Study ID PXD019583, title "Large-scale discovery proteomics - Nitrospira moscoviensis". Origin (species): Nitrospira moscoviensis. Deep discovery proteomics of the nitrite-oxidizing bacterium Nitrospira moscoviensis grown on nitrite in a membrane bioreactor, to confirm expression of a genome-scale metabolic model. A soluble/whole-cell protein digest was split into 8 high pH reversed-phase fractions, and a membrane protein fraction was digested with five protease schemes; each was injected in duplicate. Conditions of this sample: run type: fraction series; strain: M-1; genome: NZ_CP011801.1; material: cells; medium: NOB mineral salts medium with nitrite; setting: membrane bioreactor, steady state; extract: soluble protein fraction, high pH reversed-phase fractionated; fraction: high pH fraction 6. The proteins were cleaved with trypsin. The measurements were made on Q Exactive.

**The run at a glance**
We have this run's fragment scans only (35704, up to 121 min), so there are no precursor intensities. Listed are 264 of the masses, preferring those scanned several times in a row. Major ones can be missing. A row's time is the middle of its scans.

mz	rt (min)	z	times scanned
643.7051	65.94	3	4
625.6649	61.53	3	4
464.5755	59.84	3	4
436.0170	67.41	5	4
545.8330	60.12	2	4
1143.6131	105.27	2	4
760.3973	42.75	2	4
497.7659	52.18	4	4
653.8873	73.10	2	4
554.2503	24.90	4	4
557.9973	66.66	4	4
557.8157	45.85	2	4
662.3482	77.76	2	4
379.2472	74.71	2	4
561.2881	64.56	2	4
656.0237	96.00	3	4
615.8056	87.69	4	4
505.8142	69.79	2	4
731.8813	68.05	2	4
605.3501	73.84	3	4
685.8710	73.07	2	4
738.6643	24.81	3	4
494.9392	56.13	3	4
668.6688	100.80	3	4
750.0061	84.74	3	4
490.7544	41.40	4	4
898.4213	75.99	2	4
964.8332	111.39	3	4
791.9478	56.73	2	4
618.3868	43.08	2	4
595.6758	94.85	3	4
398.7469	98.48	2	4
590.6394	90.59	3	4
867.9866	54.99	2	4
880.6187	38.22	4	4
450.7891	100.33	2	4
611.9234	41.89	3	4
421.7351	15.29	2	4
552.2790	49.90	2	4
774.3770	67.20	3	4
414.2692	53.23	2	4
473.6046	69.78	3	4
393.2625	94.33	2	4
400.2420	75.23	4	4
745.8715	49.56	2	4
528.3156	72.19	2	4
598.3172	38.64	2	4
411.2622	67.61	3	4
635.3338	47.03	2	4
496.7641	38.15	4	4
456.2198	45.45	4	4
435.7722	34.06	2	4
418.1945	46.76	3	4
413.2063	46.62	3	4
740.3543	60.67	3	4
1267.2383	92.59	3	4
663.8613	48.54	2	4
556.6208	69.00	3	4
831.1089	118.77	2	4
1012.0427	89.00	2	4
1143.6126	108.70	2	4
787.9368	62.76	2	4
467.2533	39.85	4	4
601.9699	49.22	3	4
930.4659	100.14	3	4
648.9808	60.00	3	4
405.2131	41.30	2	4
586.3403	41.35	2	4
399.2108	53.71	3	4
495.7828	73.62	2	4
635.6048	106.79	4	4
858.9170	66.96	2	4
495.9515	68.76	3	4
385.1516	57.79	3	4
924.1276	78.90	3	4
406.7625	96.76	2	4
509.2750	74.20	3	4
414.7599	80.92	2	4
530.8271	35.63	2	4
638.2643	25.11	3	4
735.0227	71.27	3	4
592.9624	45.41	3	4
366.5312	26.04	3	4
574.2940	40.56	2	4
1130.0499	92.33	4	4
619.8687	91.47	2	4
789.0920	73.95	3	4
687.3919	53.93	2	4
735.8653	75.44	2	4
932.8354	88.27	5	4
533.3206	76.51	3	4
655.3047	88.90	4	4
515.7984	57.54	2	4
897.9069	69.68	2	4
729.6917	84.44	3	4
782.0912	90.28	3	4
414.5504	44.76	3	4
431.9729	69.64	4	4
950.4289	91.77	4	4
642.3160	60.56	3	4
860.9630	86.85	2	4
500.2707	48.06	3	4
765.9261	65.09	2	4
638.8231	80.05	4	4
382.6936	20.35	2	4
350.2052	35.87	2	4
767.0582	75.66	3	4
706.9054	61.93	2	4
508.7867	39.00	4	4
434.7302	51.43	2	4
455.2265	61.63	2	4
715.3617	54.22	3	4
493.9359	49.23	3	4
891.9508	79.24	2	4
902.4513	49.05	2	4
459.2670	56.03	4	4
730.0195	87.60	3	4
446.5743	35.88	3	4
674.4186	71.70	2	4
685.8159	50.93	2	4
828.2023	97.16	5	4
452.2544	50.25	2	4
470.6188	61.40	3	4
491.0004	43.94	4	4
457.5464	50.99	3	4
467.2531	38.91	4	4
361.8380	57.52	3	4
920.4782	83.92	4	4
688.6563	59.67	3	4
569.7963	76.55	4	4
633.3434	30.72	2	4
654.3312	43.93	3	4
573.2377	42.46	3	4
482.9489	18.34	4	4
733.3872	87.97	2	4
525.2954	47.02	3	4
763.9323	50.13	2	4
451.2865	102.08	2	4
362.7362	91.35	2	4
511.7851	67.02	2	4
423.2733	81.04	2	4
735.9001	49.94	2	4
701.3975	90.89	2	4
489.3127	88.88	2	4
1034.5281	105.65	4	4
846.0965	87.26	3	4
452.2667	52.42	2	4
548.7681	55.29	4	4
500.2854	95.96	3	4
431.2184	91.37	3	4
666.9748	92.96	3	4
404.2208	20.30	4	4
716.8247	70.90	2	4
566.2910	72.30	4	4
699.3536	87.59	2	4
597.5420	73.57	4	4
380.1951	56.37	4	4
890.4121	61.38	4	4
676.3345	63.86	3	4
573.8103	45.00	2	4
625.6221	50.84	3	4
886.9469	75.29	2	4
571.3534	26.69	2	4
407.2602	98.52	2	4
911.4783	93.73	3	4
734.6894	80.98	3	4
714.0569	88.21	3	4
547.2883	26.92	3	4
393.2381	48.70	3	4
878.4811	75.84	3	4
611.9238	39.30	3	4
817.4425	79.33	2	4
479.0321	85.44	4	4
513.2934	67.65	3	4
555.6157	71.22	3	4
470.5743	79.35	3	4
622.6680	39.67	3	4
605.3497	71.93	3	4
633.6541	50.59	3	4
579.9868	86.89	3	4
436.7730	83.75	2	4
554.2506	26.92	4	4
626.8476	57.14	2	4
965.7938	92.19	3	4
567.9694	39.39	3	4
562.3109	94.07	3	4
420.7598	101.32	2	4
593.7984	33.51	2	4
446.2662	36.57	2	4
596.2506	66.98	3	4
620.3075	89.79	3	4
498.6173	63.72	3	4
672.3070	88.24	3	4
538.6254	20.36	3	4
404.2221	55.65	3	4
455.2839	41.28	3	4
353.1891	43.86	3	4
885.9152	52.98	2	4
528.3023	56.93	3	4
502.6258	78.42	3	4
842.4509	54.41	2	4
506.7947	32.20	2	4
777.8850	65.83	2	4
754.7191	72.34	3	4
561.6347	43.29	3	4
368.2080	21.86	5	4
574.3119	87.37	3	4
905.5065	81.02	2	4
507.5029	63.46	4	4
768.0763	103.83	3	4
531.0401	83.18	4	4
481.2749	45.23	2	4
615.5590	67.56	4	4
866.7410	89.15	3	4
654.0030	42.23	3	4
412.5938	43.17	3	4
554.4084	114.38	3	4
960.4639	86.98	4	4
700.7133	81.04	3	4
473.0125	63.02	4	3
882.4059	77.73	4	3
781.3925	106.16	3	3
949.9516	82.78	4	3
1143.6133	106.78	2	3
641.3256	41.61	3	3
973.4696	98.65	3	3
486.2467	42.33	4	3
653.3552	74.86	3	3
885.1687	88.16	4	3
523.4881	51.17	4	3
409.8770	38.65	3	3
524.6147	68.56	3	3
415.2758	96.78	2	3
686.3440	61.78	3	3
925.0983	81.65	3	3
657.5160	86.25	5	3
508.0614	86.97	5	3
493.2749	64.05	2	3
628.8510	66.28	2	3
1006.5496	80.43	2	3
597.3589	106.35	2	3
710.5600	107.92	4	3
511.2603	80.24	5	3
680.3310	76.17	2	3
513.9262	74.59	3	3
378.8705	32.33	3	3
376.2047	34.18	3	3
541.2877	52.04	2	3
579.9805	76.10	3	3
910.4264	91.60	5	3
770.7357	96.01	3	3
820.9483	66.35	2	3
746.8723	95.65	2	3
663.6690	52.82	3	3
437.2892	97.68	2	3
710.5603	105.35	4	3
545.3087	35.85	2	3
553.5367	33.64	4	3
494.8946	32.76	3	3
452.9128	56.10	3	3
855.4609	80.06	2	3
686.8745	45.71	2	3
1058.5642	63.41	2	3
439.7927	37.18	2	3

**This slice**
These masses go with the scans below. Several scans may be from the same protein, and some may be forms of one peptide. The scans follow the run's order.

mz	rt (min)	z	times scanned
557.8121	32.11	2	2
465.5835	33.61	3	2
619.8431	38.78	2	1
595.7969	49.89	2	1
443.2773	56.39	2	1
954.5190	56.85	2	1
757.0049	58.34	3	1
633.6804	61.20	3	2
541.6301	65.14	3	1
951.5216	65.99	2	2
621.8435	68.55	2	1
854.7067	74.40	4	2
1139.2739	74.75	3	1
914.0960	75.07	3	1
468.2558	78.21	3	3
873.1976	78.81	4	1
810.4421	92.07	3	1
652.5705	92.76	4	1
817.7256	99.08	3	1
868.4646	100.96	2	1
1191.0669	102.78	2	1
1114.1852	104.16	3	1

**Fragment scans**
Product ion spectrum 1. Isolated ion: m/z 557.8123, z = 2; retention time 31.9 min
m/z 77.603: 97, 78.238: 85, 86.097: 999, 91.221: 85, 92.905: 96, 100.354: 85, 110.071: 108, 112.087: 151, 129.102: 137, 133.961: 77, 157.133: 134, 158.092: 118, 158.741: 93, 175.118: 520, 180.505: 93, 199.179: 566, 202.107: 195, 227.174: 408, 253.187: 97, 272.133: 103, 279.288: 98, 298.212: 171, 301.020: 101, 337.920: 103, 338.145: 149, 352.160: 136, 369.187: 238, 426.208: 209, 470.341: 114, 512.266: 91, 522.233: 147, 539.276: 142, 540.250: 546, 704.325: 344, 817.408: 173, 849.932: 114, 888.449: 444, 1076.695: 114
Marked peaks:
| m/z | ion |
|---|---|
| 175.118 | y1 |
| 704.325 | y7 |
| 817.408 | y8 |
| 888.449 | y9 |
| 227.174 | b2 |
| 298.212 | b3 |
| 158.092 | y1-NH3 |
| 272.133 | y2-H2O |
| 199.179 | a2 |
| 86.097 | immonium L/I |
| 112.087 | immonium R-NH3 |
ID: IIAITGAQGDR
P(correct): 90%
Competing matches: none

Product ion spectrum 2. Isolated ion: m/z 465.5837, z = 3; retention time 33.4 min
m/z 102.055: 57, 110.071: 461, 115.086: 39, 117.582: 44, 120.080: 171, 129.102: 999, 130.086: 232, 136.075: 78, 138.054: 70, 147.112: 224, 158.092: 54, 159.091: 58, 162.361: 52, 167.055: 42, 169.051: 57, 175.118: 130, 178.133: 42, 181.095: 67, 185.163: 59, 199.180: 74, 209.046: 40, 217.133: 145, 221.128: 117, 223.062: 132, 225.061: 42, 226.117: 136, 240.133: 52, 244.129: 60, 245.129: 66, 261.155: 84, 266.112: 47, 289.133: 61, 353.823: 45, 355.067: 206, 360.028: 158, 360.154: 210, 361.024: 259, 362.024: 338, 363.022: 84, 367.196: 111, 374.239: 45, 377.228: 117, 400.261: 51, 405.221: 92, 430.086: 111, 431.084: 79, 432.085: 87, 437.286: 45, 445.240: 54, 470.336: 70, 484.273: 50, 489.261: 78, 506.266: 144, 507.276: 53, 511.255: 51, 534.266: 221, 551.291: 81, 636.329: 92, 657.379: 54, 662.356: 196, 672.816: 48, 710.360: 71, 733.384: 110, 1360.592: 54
Marked peaks:
| m/z | ion |
|---|---|
| 147.112 | y1 |
| 261.155 | y2 |
| 374.239 | y3 |
| 489.261 | y4 |
| 636.329 | y5 |
| 733.384 | y6 |
| 367.196 | y6²⁺ |
| 405.221 | b3 |
| 534.266 | b4 |
| 662.356 | b5 |
| 511.255 | b8²⁺ |
| 129.102 | y1-H2O |
| 130.086 | y1-NH3 |
| 244.129 | y2-NH3 |
| 377.228 | a3 |
| 506.266 | a4 |
| 360.154 | int PFD |
| 102.055 | immonium E |
| 120.080 | immonium F |
ID: RTFEKPFDLNK
P(correct): 99%
Competing matches: none

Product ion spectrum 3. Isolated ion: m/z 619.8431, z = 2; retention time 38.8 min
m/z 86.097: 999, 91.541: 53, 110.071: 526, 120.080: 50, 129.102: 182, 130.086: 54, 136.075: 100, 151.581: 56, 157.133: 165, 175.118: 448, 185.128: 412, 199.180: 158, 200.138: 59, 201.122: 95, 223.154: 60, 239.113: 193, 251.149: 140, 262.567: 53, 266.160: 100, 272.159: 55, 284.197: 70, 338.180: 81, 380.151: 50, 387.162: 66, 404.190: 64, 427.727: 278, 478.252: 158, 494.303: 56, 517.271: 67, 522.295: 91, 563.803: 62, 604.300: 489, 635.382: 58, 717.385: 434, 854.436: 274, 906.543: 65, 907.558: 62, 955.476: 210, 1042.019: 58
Marked peaks:
| m/z | ion |
|---|---|
| 175.118 | y1 |
| 404.190 | y3 |
| 517.271 | y4 |
| 604.300 | y5 |
| 717.385 | y6 |
| 854.436 | y7 |
| 427.727 | y7²⁺ |
| 478.252 | y8²⁺ |
| 185.128 | b2 |
| 284.197 | b3 |
| 522.295 | b5 |
| 635.382 | b6 |
| 387.162 | y3-NH3 |
| 157.133 | a2 |
| 494.303 | a5 |
| 201.122 | int VT |
| 223.154 | int HL-CO |
| 239.113 | int TH |
| 251.149 | int HL |
| 272.159 | int AVT |
| 338.180 | int VTH |
| 86.097 | immonium L/I |
| 110.071 | immonium H |
ID: LAVTHLSLNDR
P(correct): 99%
Competing matches: none

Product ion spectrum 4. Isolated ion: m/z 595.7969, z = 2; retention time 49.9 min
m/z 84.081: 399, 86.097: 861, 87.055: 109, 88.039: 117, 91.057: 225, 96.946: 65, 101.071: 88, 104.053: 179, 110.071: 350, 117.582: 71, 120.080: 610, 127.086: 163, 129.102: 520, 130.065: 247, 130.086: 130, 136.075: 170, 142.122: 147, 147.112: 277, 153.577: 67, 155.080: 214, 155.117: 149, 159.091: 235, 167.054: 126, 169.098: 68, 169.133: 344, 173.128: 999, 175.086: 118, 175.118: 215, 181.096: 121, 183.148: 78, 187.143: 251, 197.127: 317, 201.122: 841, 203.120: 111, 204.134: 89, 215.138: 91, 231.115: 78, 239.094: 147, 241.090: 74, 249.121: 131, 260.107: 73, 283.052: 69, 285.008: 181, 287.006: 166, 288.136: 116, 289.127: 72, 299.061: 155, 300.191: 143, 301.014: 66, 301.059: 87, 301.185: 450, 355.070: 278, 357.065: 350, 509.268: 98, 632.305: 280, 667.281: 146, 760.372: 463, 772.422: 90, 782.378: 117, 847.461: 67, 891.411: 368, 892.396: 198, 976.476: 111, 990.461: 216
Marked peaks:
| m/z | ion |
|---|---|
| 175.118 | y1 |
| 760.372 | y7 |
| 891.411 | y8 |
| 201.122 | b2 |
| 300.191 | b3 |
| 173.128 | a2 |
| 260.107 | int MGA |
| 288.136 | int VMG |
| 104.053 | immonium M |
| 159.091 | immonium W |
ID: TVVMGAPSWSR
P(correct): 65%
Competing matches: none

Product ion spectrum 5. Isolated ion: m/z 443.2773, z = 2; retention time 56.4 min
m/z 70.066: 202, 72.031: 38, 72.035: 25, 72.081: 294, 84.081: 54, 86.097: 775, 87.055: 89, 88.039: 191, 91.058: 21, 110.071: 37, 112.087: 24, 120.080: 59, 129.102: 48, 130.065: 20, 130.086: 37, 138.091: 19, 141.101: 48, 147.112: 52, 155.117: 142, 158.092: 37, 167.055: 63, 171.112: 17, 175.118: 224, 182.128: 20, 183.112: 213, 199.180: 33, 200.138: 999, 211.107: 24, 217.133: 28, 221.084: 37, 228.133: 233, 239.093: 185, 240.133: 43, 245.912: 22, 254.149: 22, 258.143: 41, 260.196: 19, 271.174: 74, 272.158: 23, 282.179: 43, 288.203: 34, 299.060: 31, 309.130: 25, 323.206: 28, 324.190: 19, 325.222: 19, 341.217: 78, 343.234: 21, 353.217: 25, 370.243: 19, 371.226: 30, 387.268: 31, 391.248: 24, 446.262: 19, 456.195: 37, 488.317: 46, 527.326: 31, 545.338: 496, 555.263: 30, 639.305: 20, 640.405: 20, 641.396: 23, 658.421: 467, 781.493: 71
Marked peaks:
| m/z | ion |
|---|---|
| 175.118 | y1 |
| 288.203 | y2 |
| 545.338 | y4 |
| 658.421 | y5 |
| 228.133 | b2 |
| 341.217 | b3 |
| 158.092 | y1-NH3 |
| 271.174 | y2-NH3 |
| 527.326 | y4-H2O |
| 640.405 | y5-H2O |
| 641.396 | y5-NH3 |
| 211.107 | b2-NH3 |
| 323.206 | b3-H2O |
| 324.190 | b3-NH3 |
| 87.055 | a1 |
| 200.138 | a2 |
| 240.133 | int KE-H2O |
| 258.143 | int KE |
| 353.217 | int LKE-H2O |
| 371.226 | int LKE |
| 84.081 | immonium K-NH3 |
| 86.097 | immonium L/I |
| 112.087 | immonium R-NH3 |
ID: NLLKEIR
P(correct): 85%
Competing matches: none
Probable second peptide in the scan: NGHFVVNLDALK/3 at m/z 442.91, with y1 147.112, y2 260.196, b3 309.130, y4 446.262, b4 456.195, b5 555.263

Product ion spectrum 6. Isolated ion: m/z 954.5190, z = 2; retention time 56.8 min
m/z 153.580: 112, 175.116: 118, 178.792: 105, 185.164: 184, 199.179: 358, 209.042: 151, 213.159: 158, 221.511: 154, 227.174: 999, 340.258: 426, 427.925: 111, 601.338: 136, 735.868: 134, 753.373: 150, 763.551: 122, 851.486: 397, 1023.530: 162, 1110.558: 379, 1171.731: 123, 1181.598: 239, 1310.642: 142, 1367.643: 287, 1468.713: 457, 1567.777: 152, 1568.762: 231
Marked peaks:
| m/z | ion |
|---|---|
| 175.116 | y1 |
| 601.338 | y6 |
| 851.486 | y8 |
| 1023.530 | y10 |
| 1110.558 | y11 |
| 1181.598 | y12 |
| 1310.642 | y13 |
| 1367.643 | y14 |
| 1468.713 | y15 |
| 1567.777 | y16 |
| 227.174 | b2 |
| 340.258 | b3 |
| 199.179 | a2 |
| 185.164 | int IV-CO |
| 213.159 | int IV |
ID: ILIVTGEASGDLHGANLAR selected as M+1
P(correct): 99%
Competing matches: none

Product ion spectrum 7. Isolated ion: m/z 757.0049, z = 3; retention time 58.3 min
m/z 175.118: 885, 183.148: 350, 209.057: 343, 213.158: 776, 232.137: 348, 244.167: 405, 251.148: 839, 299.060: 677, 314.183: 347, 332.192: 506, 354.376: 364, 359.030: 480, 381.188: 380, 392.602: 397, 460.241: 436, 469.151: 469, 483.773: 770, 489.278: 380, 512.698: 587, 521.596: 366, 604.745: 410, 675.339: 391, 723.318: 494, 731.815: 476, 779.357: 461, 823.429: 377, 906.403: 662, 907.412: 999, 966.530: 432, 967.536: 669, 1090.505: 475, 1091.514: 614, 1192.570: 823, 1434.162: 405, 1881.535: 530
Marked peaks: -
ID: none found

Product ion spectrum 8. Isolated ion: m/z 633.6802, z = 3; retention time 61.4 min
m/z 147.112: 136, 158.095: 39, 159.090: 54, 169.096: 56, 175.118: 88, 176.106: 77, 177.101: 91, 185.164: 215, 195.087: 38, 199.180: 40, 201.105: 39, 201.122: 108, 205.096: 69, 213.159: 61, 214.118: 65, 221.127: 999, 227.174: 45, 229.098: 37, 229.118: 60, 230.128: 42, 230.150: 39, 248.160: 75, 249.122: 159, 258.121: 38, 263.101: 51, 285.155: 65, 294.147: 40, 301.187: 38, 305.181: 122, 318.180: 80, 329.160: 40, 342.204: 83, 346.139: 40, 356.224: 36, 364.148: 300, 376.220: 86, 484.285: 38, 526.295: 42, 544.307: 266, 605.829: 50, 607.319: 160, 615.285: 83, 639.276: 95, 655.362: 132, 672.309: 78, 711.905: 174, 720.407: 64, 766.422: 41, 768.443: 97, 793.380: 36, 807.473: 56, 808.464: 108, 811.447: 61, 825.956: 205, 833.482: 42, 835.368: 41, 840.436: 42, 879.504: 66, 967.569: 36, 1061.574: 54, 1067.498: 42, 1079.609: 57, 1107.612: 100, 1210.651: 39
Marked peaks:
| m/z | ion |
|---|---|
| 147.112 | y1 |
| 248.160 | y2 |
| 305.181 | y3 |
| 376.220 | y4 |
| 544.307 | y6 |
| 967.569 | y10 |
| 484.285 | y10²⁺ |
| 1210.651 | y12 |
| 605.829 | y12²⁺ |
| 655.362 | y13²⁺ |
| 711.905 | y14²⁺ |
| 768.443 | y15²⁺ |
| 825.956 | y16²⁺ |
| 249.122 | b2 |
| 364.148 | b3 |
| 230.150 | y2-H2O |
| 526.295 | y6-H2O |
| 346.139 | b3-H2O |
| 221.127 | a2 |
| 169.096 | int PA |
| 185.164 | int LV-CO |
| 199.180 | int IL-CO |
| 201.122 | int DI-CO |
| 213.159 | int LV |
| 227.174 | int IL |
| 229.118 | int DI |
| 263.101 | int FD |
| 342.204 | int DIL |
ID: TFDILVQDRPAVPAAGTK
P(correct): 99%
Competing matches: none

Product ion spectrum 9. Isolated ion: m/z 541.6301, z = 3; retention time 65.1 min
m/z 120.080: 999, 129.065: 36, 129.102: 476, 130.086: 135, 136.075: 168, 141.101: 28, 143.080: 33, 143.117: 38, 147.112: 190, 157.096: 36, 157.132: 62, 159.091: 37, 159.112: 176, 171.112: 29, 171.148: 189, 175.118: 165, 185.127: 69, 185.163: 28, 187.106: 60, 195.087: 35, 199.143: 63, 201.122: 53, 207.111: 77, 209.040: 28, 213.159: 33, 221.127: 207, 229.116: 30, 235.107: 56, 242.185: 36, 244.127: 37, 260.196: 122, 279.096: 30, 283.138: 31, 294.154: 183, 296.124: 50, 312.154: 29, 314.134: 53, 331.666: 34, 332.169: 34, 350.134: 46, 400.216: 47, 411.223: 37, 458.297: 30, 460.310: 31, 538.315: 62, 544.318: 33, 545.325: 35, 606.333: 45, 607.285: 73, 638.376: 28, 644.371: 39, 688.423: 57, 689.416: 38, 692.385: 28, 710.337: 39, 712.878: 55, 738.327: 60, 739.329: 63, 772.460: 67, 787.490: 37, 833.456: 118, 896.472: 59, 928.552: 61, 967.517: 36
Marked peaks:
| m/z | ion |
|---|---|
| 175.118 | y1 |
| 644.371 | y5 |
| 772.460 | y6 |
| 928.552 | y8 |
| 538.315 | y9²⁺ |
| 712.878 | y12²⁺ |
| 199.143 | b2 |
| 171.148 | a2 |
| 242.185 | a3 |
| 350.134 | int AYD |
| 120.080 | immonium F |
| 136.075 | immonium Y |
ID: VVAYDFGVKENILR
P(correct): 90%
Competing matches: none
Probable second peptide in the scan: VGHPSEMFSVGDKVEVTVLK/4 at m/z 540.28, with y1 147.112, b2 157.096, y2 260.196, b3 294.154, y4 460.310, b6 607.285, y6 688.423, y7 787.490

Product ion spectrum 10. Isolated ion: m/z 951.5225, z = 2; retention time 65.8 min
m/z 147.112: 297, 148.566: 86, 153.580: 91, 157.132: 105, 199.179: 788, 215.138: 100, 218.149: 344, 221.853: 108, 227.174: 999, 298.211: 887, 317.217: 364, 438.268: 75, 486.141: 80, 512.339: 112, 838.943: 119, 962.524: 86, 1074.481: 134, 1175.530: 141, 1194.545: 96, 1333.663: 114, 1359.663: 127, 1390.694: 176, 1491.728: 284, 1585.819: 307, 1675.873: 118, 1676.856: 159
Compared with scan 1, this peptide measures about 787.42 Da heavier. The peaks in common include that scan's b2 and b3. Shifted by that mass: that scan's y1 to 962.524 (y8 here), y7 to 1491.728 (y14 here), y9 to 1675.873 (y16 here).
Marked peaks:
| m/z | ion |
|---|---|
| 147.112 | y1 |
| 218.149 | y2 |
| 317.217 | y3 |
| 962.524 | y8 |
| 1333.663 | y12 |
| 1390.694 | y13 |
| 1491.728 | y14 |
| 1675.873 | y16 |
| 227.174 | b2 |
| 298.211 | b3 |
| 512.339 | b5 |
| 1585.819 | b15 |
| 199.179 | a2 |
| 215.138 | int IT |
ID: IIAITGAQGDRNFLDVAK
P(correct): 99%
Competing matches: none

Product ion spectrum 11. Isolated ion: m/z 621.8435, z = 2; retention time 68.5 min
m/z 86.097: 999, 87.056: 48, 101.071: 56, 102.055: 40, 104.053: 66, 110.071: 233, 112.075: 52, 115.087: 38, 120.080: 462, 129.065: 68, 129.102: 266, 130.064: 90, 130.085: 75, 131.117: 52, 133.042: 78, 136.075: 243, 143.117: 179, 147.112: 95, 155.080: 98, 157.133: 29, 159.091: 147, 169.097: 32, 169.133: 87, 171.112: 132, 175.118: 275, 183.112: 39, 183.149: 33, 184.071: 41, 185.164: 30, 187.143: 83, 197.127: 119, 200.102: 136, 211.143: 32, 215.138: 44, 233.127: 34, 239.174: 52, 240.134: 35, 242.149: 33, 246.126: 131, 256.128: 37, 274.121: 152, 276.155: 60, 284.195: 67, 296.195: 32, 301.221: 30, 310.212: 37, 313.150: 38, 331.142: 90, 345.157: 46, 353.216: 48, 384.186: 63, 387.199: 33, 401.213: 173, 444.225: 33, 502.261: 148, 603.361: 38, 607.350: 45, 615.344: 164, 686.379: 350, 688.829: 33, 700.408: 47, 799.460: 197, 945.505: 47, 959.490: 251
Marked peaks:
| m/z | ion |
|---|---|
| 175.118 | y1 |
| 401.213 | y3 |
| 502.261 | y4 |
| 615.344 | y5 |
| 686.379 | y6 |
| 799.460 | y7 |
| 959.490 | y8 |
| 171.112 | b2 |
| 284.195 | b3 |
| 444.225 | b4 |
| 384.186 | y3-NH3 |
| 143.117 | a2 |
| 187.143 | int LT-CO |
| 197.127 | int LT-H2O |
| 215.138 | int LT |
| 246.126 | int IC[Carbamidomethyl]-CO |
| 274.121 | int IC[Carbamidomethyl] |
| 345.157 | int C[Carbamidomethyl]LA |
| 86.097 | immonium L/I |
| 102.055 | immonium E |
| 133.042 | immonium C(cam) |
ID: GLIC[Carbamidomethyl]LALTPER
P(correct): 99%
Competing matches: none

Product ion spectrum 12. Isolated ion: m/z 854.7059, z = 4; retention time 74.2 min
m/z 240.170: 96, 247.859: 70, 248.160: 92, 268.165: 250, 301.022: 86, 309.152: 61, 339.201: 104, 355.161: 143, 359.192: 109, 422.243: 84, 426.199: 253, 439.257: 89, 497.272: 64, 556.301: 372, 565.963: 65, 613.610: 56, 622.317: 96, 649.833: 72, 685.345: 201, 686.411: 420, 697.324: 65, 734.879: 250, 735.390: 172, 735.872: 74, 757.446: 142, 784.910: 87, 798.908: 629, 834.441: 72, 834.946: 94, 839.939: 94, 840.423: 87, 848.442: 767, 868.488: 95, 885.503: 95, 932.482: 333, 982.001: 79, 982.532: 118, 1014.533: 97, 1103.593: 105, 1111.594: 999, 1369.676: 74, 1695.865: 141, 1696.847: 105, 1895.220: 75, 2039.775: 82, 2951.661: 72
Marked peaks:
| m/z | ion |
|---|---|
| 248.160 | y2 |
| 686.411 | y6 |
| 757.446 | y7 |
| 885.503 | y8 |
| 1014.533 | y9 |
| 1111.594 | y10 |
| 556.301 | y10²⁺ |
| 649.833 | b11²⁺ |
| 1369.676 | b12 |
| 685.345 | b12²⁺ |
| 734.879 | b13²⁺ |
| 798.908 | b14²⁺ |
| 1695.865 | b15 |
| 848.442 | b15²⁺ |
| 565.963 | b15³⁺ |
| 932.482 | b17²⁺ |
| 359.192 | y3-H2O |
| 339.201 | b3-H2O |
| 839.939 | b15-NH3²⁺ |
| 268.165 | int VPA |
| 355.161 | int PEQ |
| 426.199 | int PEQA |
| 439.257 | int PVIE |
| 497.272 | int PAVATG |
| 622.317 | int PEQAPV |
ID: KVEITSQNHNFAVQVPAVATGIPEQAPVIETK
P(correct): 90%
Competing matches: none

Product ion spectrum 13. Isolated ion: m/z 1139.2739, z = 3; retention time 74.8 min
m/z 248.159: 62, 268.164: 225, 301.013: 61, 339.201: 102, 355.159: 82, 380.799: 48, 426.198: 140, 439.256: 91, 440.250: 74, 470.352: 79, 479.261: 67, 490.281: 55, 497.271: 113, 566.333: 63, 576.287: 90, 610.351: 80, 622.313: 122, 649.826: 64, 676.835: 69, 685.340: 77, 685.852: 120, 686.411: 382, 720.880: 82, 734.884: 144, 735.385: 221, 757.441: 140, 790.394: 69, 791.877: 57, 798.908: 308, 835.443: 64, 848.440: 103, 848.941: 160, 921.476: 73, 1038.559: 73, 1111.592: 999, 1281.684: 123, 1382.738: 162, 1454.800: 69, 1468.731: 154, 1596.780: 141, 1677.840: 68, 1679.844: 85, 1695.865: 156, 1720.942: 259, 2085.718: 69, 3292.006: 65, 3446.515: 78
The same neutral mass as scan 12, in a different charge state. The peaks in common include that scan's b13²⁺, b14²⁺, b15, b15²⁺, y2, y6, y7 and y10.
Marked peaks:
| m/z | ion |
|---|---|
| 248.159 | y2 |
| 490.281 | y4 |
| 686.411 | y6 |
| 757.441 | y7 |
| 1111.592 | y10 |
| 1281.684 | y12 |
| 1382.738 | y13 |
| 1720.942 | y17 |
| 576.287 | b10²⁺ |
| 649.826 | b11²⁺ |
| 685.340 | b12²⁺ |
| 1468.731 | b13 |
| 734.884 | b13²⁺ |
| 1596.780 | b14 |
| 798.908 | b14²⁺ |
| 1695.865 | b15 |
| 848.440 | b15²⁺ |
| 339.201 | b3-H2O |
| 676.835 | b12-NH3²⁺ |
| 790.394 | b14-NH3²⁺ |
| 1677.840 | b15-H2O |
| 268.164 | int VPA |
| 355.159 | int PEQ |
| 426.198 | int PEQA |
| 439.256 | int PVIE |
| 440.250 | int PAVAT |
| 497.271 | int PAVATG |
| 622.313 | int PEQAPV |
| 735.385 | b13²⁺ M+1 |
| 848.941 | b15²⁺ M+1 |
ID: KVEITSQNHNFAVQVPAVATGIPEQAPVIETK
P(correct): 90%
Competing matches: none

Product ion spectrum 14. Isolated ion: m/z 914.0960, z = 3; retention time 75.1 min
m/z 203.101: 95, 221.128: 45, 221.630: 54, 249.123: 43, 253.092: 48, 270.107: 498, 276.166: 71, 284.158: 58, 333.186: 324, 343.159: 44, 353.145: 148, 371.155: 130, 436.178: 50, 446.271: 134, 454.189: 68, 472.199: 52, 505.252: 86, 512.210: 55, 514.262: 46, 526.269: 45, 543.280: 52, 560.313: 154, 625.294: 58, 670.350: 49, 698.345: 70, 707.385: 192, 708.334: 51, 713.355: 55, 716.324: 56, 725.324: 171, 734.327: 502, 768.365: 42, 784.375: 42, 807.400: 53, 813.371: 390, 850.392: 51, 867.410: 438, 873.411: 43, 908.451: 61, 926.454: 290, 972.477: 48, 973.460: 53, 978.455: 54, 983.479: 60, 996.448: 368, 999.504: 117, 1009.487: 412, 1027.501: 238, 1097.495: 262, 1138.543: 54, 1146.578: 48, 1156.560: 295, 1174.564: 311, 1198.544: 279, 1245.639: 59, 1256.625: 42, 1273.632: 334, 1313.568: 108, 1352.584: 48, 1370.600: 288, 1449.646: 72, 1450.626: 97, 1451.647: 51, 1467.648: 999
Marked peaks:
| m/z | ion |
|---|---|
| 276.166 | y2 |
| 333.186 | y3 |
| 446.271 | y4 |
| 560.313 | y5 |
| 707.385 | y6 |
| 867.410 | y7 |
| 996.448 | y8 |
| 1097.495 | y9 |
| 1198.544 | y10 |
| 1313.568 | y11 |
| 1370.600 | y12 |
| 1467.648 | y13 |
| 734.327 | y13²⁺ |
| 203.101 | b2 |
| 698.345 | b7 |
| 813.371 | b8 |
| 926.454 | b9 |
| 1027.501 | b10 |
| 514.262 | b10²⁺ |
| 1174.564 | b11 |
| 1273.632 | b12 |
| 850.392 | y7-NH3 |
| 978.455 | y8-H2O |
| 1352.584 | y12-H2O |
| 1449.646 | y13-H2O |
| 1450.626 | y13-NH3 |
| 725.324 | y13-H2O²⁺ |
| 284.158 | b3-H2O |
| 543.280 | b6-H2O |
| 908.451 | b9-H2O |
| 1009.487 | b10-H2O |
| 505.252 | b10-H2O²⁺ |
| 1156.560 | b11-H2O |
| 670.350 | a7 |
| 999.504 | a10 |
| 1146.578 | a11 |
| 1245.639 | a12 |
| 221.128 | int TF-CO |
| 249.123 | int TF |
| 253.092 | int HD |
| 270.107 | int PGD |
| 371.155 | int PGDT |
| 472.199 | int PGDTT |
ID: TTVSTAHDITFVPGDTTEC[Carbamidomethyl]FNLGTR
P(correct): 99%
Competing matches: none

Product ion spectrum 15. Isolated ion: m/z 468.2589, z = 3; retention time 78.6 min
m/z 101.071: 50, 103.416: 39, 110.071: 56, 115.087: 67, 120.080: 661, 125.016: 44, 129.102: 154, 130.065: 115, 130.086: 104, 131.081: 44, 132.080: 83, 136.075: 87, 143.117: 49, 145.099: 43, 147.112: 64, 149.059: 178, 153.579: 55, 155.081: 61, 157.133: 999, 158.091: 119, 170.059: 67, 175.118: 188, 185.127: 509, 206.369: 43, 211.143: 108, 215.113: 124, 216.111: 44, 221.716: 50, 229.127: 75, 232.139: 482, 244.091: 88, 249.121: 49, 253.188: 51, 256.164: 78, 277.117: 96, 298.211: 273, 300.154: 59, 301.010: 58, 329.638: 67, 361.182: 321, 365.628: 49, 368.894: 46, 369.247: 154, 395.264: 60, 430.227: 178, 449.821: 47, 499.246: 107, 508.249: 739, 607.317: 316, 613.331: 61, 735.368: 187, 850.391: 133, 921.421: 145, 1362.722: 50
Marked peaks:
| m/z | ion |
|---|---|
| 175.118 | y1 |
| 232.139 | y2 |
| 361.182 | y3 |
| 508.249 | y4 |
| 607.317 | y5 |
| 735.368 | y7 |
| 185.127 | b2 |
| 298.211 | b3 |
| 369.247 | b4 |
| 158.091 | y1-NH3 |
| 215.113 | y2-NH3 |
| 157.133 | a2 |
| 244.091 | int ADG |
| 249.121 | int FE-CO |
| 256.164 | int ALA |
| 277.117 | int FE |
| 300.154 | int LAD |
| 120.080 | immonium F |
ID: AILALADGAVFEGR
P(correct): 99%
Competing matches: none

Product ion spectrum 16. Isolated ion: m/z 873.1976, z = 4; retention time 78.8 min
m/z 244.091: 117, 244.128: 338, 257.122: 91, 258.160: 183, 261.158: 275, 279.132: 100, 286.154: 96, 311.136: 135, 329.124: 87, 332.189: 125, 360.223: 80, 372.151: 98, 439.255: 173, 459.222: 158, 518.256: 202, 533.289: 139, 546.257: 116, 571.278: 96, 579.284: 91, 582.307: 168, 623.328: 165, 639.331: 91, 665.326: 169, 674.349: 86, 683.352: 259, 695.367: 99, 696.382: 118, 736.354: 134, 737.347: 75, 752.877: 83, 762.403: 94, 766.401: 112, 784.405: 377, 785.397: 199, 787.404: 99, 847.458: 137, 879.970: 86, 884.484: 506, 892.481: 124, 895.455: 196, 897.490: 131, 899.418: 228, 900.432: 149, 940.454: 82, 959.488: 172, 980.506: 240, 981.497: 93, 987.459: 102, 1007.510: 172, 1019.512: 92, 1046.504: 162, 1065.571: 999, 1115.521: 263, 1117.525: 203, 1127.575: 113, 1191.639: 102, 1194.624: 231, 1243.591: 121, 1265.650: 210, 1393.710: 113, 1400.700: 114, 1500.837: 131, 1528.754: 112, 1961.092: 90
Marked peaks:
| m/z | ion |
|---|---|
| 582.307 | y6 |
| 683.352 | y7 |
| 784.405 | y8 |
| 897.490 | y9 |
| 1065.571 | y11 |
| 533.289 | y11²⁺ |
| 1194.624 | y12 |
| 1265.650 | y13 |
| 1393.710 | y14 |
| 980.506 | y19²⁺ |
| 286.154 | b2 |
| 959.488 | b8 |
| 1127.575 | b10 |
| 1400.700 | b12 |
| 1528.754 | b13 |
| 766.401 | y8-H2O |
| 752.877 | y15-NH3²⁺ |
| 258.160 | a2 |
| 329.124 | int PAC[Carbamidomethyl] |
| 372.151 | int DQQ |
| 439.255 | int PILD |
| 459.222 | int PPTY |
| 546.257 | int PPTYS |
| 695.367 | int PILDQQ |
ID: WVKPPTYSPAC[Carbamidomethyl]LQPILDQQAEPALTTGAAAHR selected as M+2
P(correct): 90%
Competing matches: none

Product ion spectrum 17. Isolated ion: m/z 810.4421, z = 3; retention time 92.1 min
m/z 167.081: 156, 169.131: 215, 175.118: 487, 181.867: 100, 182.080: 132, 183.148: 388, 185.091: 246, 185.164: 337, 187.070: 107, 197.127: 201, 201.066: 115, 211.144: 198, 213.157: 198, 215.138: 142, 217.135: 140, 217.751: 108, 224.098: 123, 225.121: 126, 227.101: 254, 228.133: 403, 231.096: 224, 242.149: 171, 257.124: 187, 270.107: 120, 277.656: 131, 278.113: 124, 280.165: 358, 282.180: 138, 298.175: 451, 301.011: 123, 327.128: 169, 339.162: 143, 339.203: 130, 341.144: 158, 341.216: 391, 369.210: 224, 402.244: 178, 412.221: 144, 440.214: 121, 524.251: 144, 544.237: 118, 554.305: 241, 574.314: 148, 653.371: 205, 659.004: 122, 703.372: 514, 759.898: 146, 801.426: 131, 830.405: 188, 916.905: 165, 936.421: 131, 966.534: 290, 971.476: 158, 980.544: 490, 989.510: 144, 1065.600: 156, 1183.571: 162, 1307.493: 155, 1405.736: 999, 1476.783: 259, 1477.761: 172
Marked peaks:
| m/z | ion |
|---|---|
| 175.118 | y1 |
| 554.305 | y4 |
| 277.656 | y4²⁺ |
| 653.371 | y5 |
| 966.534 | y8 |
| 1065.600 | y9 |
| 1405.736 | y12 |
| 703.372 | y12²⁺ |
| 1476.783 | y13 |
| 213.157 | b2 |
| 341.216 | b3 |
| 185.164 | a2 |
| 280.165 | int PSL-H2O |
| 282.180 | int LAP |
| 298.175 | int PSL |
| 341.144 | int PEN |
| 369.210 | int PSLA |
| 412.221 | int QSVP |
| 440.214 | int PENV |
ID: LVQQSVPSLAPENVEALVHELR selected as M+1
P(correct): 90%
Competing matches: none

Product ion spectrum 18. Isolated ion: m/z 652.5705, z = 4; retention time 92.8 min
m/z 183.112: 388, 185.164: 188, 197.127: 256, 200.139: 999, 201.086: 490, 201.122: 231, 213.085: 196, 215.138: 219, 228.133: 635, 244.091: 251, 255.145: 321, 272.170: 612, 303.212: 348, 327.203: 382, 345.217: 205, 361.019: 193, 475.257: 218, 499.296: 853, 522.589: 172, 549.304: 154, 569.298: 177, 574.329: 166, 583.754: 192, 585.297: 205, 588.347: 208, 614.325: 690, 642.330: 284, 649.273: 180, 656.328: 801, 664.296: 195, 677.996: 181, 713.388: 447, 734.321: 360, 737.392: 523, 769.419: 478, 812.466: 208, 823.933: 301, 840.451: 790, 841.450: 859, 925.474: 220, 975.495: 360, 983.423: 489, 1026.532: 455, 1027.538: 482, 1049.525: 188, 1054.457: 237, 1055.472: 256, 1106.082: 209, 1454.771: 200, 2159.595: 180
Marked peaks:
| m/z | ion |
|---|---|
| 303.212 | y2 |
| 664.296 | y5 |
| 983.423 | y8 |
| 1054.457 | y9 |
| 649.273 | y11²⁺ |
| 734.321 | y13²⁺ |
| 585.297 | b5 |
| 656.328 | b6 |
| 769.419 | b7 |
| 840.451 | b8 |
| 1026.532 | b9 |
| 841.450 | b8 M+1 |
| 1027.538 | b9 M+1 |
ID: RVAEEALAWLGIDQAGFDDMDRK selected as M+1
P(correct): 99%
Competing matches: none

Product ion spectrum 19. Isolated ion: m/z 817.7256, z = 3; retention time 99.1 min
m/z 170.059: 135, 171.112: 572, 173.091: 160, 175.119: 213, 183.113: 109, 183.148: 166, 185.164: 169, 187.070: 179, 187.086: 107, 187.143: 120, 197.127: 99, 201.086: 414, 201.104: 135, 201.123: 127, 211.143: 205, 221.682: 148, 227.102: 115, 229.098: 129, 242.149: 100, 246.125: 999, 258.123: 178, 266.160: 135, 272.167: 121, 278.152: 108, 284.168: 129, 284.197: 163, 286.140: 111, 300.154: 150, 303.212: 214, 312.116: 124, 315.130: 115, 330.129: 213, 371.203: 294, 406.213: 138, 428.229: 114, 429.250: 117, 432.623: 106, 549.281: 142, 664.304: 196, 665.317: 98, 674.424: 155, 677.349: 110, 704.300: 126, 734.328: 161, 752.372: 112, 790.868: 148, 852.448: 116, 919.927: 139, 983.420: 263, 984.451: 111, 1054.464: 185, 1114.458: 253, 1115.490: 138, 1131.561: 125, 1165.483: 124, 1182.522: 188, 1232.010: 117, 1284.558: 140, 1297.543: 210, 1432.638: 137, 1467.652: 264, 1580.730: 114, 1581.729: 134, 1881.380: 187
Marked peaks:
| m/z | ion |
|---|---|
| 303.212 | y2 |
| 549.281 | y4 |
| 664.304 | y5 |
| 983.420 | y8 |
| 1054.464 | y9 |
| 1182.522 | y10 |
| 1297.543 | y11 |
| 1467.652 | y13 |
| 734.328 | y13²⁺ |
| 1580.730 | y14 |
| 790.868 | y14²⁺ |
| 171.112 | b2 |
| 300.154 | b3 |
| 1165.483 | y10-NH3 |
| 284.197 | int LGI |
| 286.140 | int GID |
| 312.116 | int AEE-H2O |
| 315.130 | int DQA |
| 330.129 | int AEE |
| 371.203 | int LAW |
| 428.229 | int AWLG |
| 1581.729 | y14 M+1 |
ID: VAEEALAWLGIDQAGFDDMDRK selected as M+1
P(correct): 99%
Competing matches: none

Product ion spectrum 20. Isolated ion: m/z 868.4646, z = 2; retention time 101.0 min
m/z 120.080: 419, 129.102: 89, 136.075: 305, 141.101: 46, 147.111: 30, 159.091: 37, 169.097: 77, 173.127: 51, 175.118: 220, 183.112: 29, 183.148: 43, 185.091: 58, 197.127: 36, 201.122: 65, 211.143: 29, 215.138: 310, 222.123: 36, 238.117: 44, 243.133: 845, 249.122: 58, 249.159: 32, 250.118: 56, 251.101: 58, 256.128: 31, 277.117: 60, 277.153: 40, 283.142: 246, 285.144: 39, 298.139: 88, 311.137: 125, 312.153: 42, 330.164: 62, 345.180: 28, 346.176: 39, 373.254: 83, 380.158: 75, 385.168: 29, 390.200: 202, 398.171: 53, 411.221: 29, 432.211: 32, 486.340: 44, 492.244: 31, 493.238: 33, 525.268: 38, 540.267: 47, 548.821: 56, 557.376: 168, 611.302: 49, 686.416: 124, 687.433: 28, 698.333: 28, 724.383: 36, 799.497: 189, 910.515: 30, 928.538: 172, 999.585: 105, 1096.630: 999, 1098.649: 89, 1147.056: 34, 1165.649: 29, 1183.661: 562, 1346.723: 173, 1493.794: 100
Marked peaks:
| m/z | ion |
|---|---|
| 175.118 | y1 |
| 373.254 | y3 |
| 486.340 | y4 |
| 557.376 | y5 |
| 686.416 | y6 |
| 799.497 | y7 |
| 928.538 | y8 |
| 999.585 | y9 |
| 1096.630 | y10 |
| 548.821 | y10²⁺ |
| 1183.661 | y11 |
| 1346.723 | y12 |
| 1493.794 | y13 |
| 243.133 | b2 |
| 390.200 | b3 |
| 1165.649 | y11-H2O |
| 215.138 | a2 |
| 141.101 | int PA-CO |
| 169.097 | int PA |
| 185.091 | int SP |
| 238.117 | int SPA-H2O |
| 249.122 | int EF-CO |
| 251.101 | int YS |
| 256.128 | int SPA |
| 277.117 | int EF |
| 283.142 | int FY-CO |
| 298.139 | int PAE |
| 311.137 | int FY |
| 380.158 | int FYS-H2O |
| 385.168 | int SPAE |
| 398.171 | int FYS |
| 411.221 | int PAEL |
| 540.267 | int PAELE |
| 611.302 | int PAELEA |
| 120.080 | immonium F |
| 136.075 | immonium Y |
ID: LEFYSPAELEAIVVR
P(correct): 99%
Competing matches: none

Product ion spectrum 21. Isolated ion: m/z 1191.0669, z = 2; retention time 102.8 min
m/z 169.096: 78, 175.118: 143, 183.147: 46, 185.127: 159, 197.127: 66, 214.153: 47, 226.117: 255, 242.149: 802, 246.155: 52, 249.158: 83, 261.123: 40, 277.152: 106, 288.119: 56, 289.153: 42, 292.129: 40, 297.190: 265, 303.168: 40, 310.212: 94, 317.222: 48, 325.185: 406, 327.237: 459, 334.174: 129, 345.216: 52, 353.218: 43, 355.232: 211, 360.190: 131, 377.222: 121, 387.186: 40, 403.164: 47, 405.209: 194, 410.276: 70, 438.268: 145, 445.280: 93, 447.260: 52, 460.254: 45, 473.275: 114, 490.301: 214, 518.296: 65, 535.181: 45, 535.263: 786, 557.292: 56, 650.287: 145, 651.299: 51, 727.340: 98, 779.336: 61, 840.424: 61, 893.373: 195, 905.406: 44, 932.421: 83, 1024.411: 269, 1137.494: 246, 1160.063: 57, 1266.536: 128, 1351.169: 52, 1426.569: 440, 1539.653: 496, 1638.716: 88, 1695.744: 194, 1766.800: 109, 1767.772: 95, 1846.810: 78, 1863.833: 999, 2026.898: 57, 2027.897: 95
Marked peaks:
| m/z | ion |
|---|---|
| 175.118 | y1 |
| 246.155 | y2 |
| 535.263 | y5 |
| 650.287 | y6 |
| 779.336 | y7 |
| 893.373 | y8 |
| 1024.411 | y9 |
| 1137.494 | y10 |
| 1266.536 | y11 |
| 1426.569 | y12 |
| 1539.653 | y13 |
| 1638.716 | y14 |
| 1695.744 | y15 |
| 1863.833 | y17 |
| 932.421 | y17²⁺ |
| 2026.898 | y18 |
| 185.127 | b2 |
| 242.149 | b3 |
| 355.232 | b4 |
| 518.296 | b5 |
| 1846.810 | y17-NH3 |
| 214.153 | a3 |
| 327.237 | a4 |
| 490.301 | a5 |
| 169.096 | int PA |
| 226.117 | int PAG |
| 249.158 | int LY-CO |
| 261.123 | int YP |
| 277.152 | int LY |
| 325.185 | int PAGV |
| 334.174 | int GLY |
| 403.164 | int IC[Carbamidomethyl]E |
| 405.209 | int AGLY |
| 438.268 | int PAGVI |
| 2027.897 | y18 M+1 |
ID: LAGLYPAGVIC[Carbamidomethyl]EIMNEDGTMAR
P(correct): 99%
Competing matches: none

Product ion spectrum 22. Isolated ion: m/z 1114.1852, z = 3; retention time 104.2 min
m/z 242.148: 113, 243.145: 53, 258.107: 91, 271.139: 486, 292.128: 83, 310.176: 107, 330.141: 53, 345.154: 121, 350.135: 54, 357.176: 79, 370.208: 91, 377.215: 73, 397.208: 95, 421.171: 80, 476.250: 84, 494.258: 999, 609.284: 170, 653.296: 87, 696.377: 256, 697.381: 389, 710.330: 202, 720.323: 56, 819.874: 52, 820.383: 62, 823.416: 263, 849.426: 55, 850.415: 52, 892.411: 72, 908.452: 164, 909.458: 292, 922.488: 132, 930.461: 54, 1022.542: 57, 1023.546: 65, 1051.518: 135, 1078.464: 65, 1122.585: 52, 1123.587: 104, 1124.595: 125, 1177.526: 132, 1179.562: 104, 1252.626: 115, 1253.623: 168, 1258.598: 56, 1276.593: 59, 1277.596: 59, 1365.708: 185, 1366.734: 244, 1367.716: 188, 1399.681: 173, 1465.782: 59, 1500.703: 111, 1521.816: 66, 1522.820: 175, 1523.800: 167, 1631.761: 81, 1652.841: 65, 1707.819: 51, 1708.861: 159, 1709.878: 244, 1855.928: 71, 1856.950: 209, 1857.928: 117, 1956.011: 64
Marked peaks:
| m/z | ion |
|---|---|
| 310.176 | y2 |
| 397.208 | y3 |
| 494.258 | y4 |
| 609.284 | y5 |
| 710.330 | y6 |
| 823.416 | y7 |
| 922.488 | y8 |
| 1051.518 | y9 |
| 1399.681 | y12 |
| 1500.703 | y13 |
| 1631.761 | y14 |
| 242.148 | b3 |
| 720.323 | b7 |
| 892.411 | b9 |
| 1078.464 | b11 |
| 1177.526 | b12 |
| 1276.593 | b13 |
| 476.250 | y4-H2O |
| 1258.598 | b13-H2O |
| 258.107 | int AGE |
| 350.135 | int GYE |
| 357.176 | int QEV |
| 421.171 | int YQE |
| 1277.596 | b13 M+1 |
ID: ALGYEGETAGEVVFNTAMTGYQEVLTDPSYK
P(correct): 99%
Competing matches: none

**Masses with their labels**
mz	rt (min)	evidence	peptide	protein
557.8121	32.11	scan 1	IIAITGAQGDR	Response regulator, CheY like (A0A0K2GDA1)
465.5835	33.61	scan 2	RTFEKPFDLNK	Response regulator, CheY like (A0A0K2GDA1)
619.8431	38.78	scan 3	LAVTHLSLNDR	carA
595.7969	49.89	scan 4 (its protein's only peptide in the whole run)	TVVMGAPSWSR (uncertain)	Putative NADH-quinone oxidoreductase, subunit M (A0A0K2GJU2), if the peptide is right (rests on one peptide)
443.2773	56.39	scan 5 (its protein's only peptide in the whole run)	NLLKEIR	Uncharacterized protein (A0A0K2GDQ3) (rests on one peptide)
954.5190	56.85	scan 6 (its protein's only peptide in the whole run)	ILIVTGEASGDLHGANLAR selected as M+1	lpxB (rests on one peptide)
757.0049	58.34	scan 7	unknown	-
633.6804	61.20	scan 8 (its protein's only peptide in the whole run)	TFDILVQDRPAVPAAGTK	Phosphoribosyl-ATP pyrophosphohydrolase (A0A0K2G8C6) (rests on one peptide)
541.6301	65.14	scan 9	VVAYDFGVKENILR	carA
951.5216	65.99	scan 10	IIAITGAQGDRNFLDVAK	Response regulator, CheY like (A0A0K2GDA1)
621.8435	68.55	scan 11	GLIC[Carbamidomethyl]LALTPER	ribBA
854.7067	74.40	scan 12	KVEITSQNHNFAVQVPAVATGIPEQAPVIETK	carA
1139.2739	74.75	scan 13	KVEITSQNHNFAVQVPAVATGIPEQAPVIETK	carA
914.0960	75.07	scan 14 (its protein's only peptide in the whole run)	TTVSTAHDITFVPGDTTEC[Carbamidomethyl]FNLGTR	Uncharacterized protein (A0A0K2GJN6) (rests on one peptide)
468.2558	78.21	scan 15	AILALADGAVFEGR	carA
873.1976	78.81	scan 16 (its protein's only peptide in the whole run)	WVKPPTYSPAC[Carbamidomethyl]LQPILDQQAEPALTTGAAAHR selected as M+2	Phosphoribosyl-ATP pyrophosphohydrolase (A0A0K2G8C6) (rests on one peptide)
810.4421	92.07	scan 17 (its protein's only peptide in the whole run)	LVQQSVPSLAPENVEALVHELR selected as M+1	Oxygen sensor histidine kinase NreB (A0A0K2GHF8) (rests on one peptide)
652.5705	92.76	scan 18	RVAEEALAWLGIDQAGFDDMDRK selected as M+1	ruvB
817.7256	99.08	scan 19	VAEEALAWLGIDQAGFDDMDRK selected as M+1	ruvB
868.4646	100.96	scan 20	LEFYSPAELEAIVVR	ruvB
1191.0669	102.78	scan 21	LAGLYPAGVIC[Carbamidomethyl]EIMNEDGTMAR	ribBA
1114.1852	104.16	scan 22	ALGYEGETAGEVVFNTAMTGYQEVLTDPSYK	carA

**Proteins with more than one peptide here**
- Scans 1, 2 and 10: 3 peptides of Response regulator, CheY like (NITMOv2_2436, A0A0K2GDA1). These scans cover residues 76-93 and 99-109 of its 120 residues.
- Scans 3, 9, 12, 13, 15 and 22: 5 peptides of Carbamoyl phosphate synthase small chain (carA, A0A0K2GGG2). These scans cover residues 4-48, 194-207, 303-334 and 338-348 of its 392 residues.
- Scans 8 and 16: 2 peptides of Phosphoribosyl-ATP pyrophosphohydrolase (NITMOv2_0416, A0A0K2G8C6). These scans cover residues 14-31 and 104-135 of its 143 residues.
- Scans 11 and 21: 2 peptides of Riboflavin biosynthesis protein RibBA (ribBA, A0A0K2G9V5). These scans cover residues 56-66 and 155-176 of its 402 residues.
- Scans 18, 19 and 20: 3 peptides of Holliday junction branch migration complex subunit RuvB (ruvB, A0A0K2G7E4). These scans cover residues 179-193 and 243-265 of its 334 residues.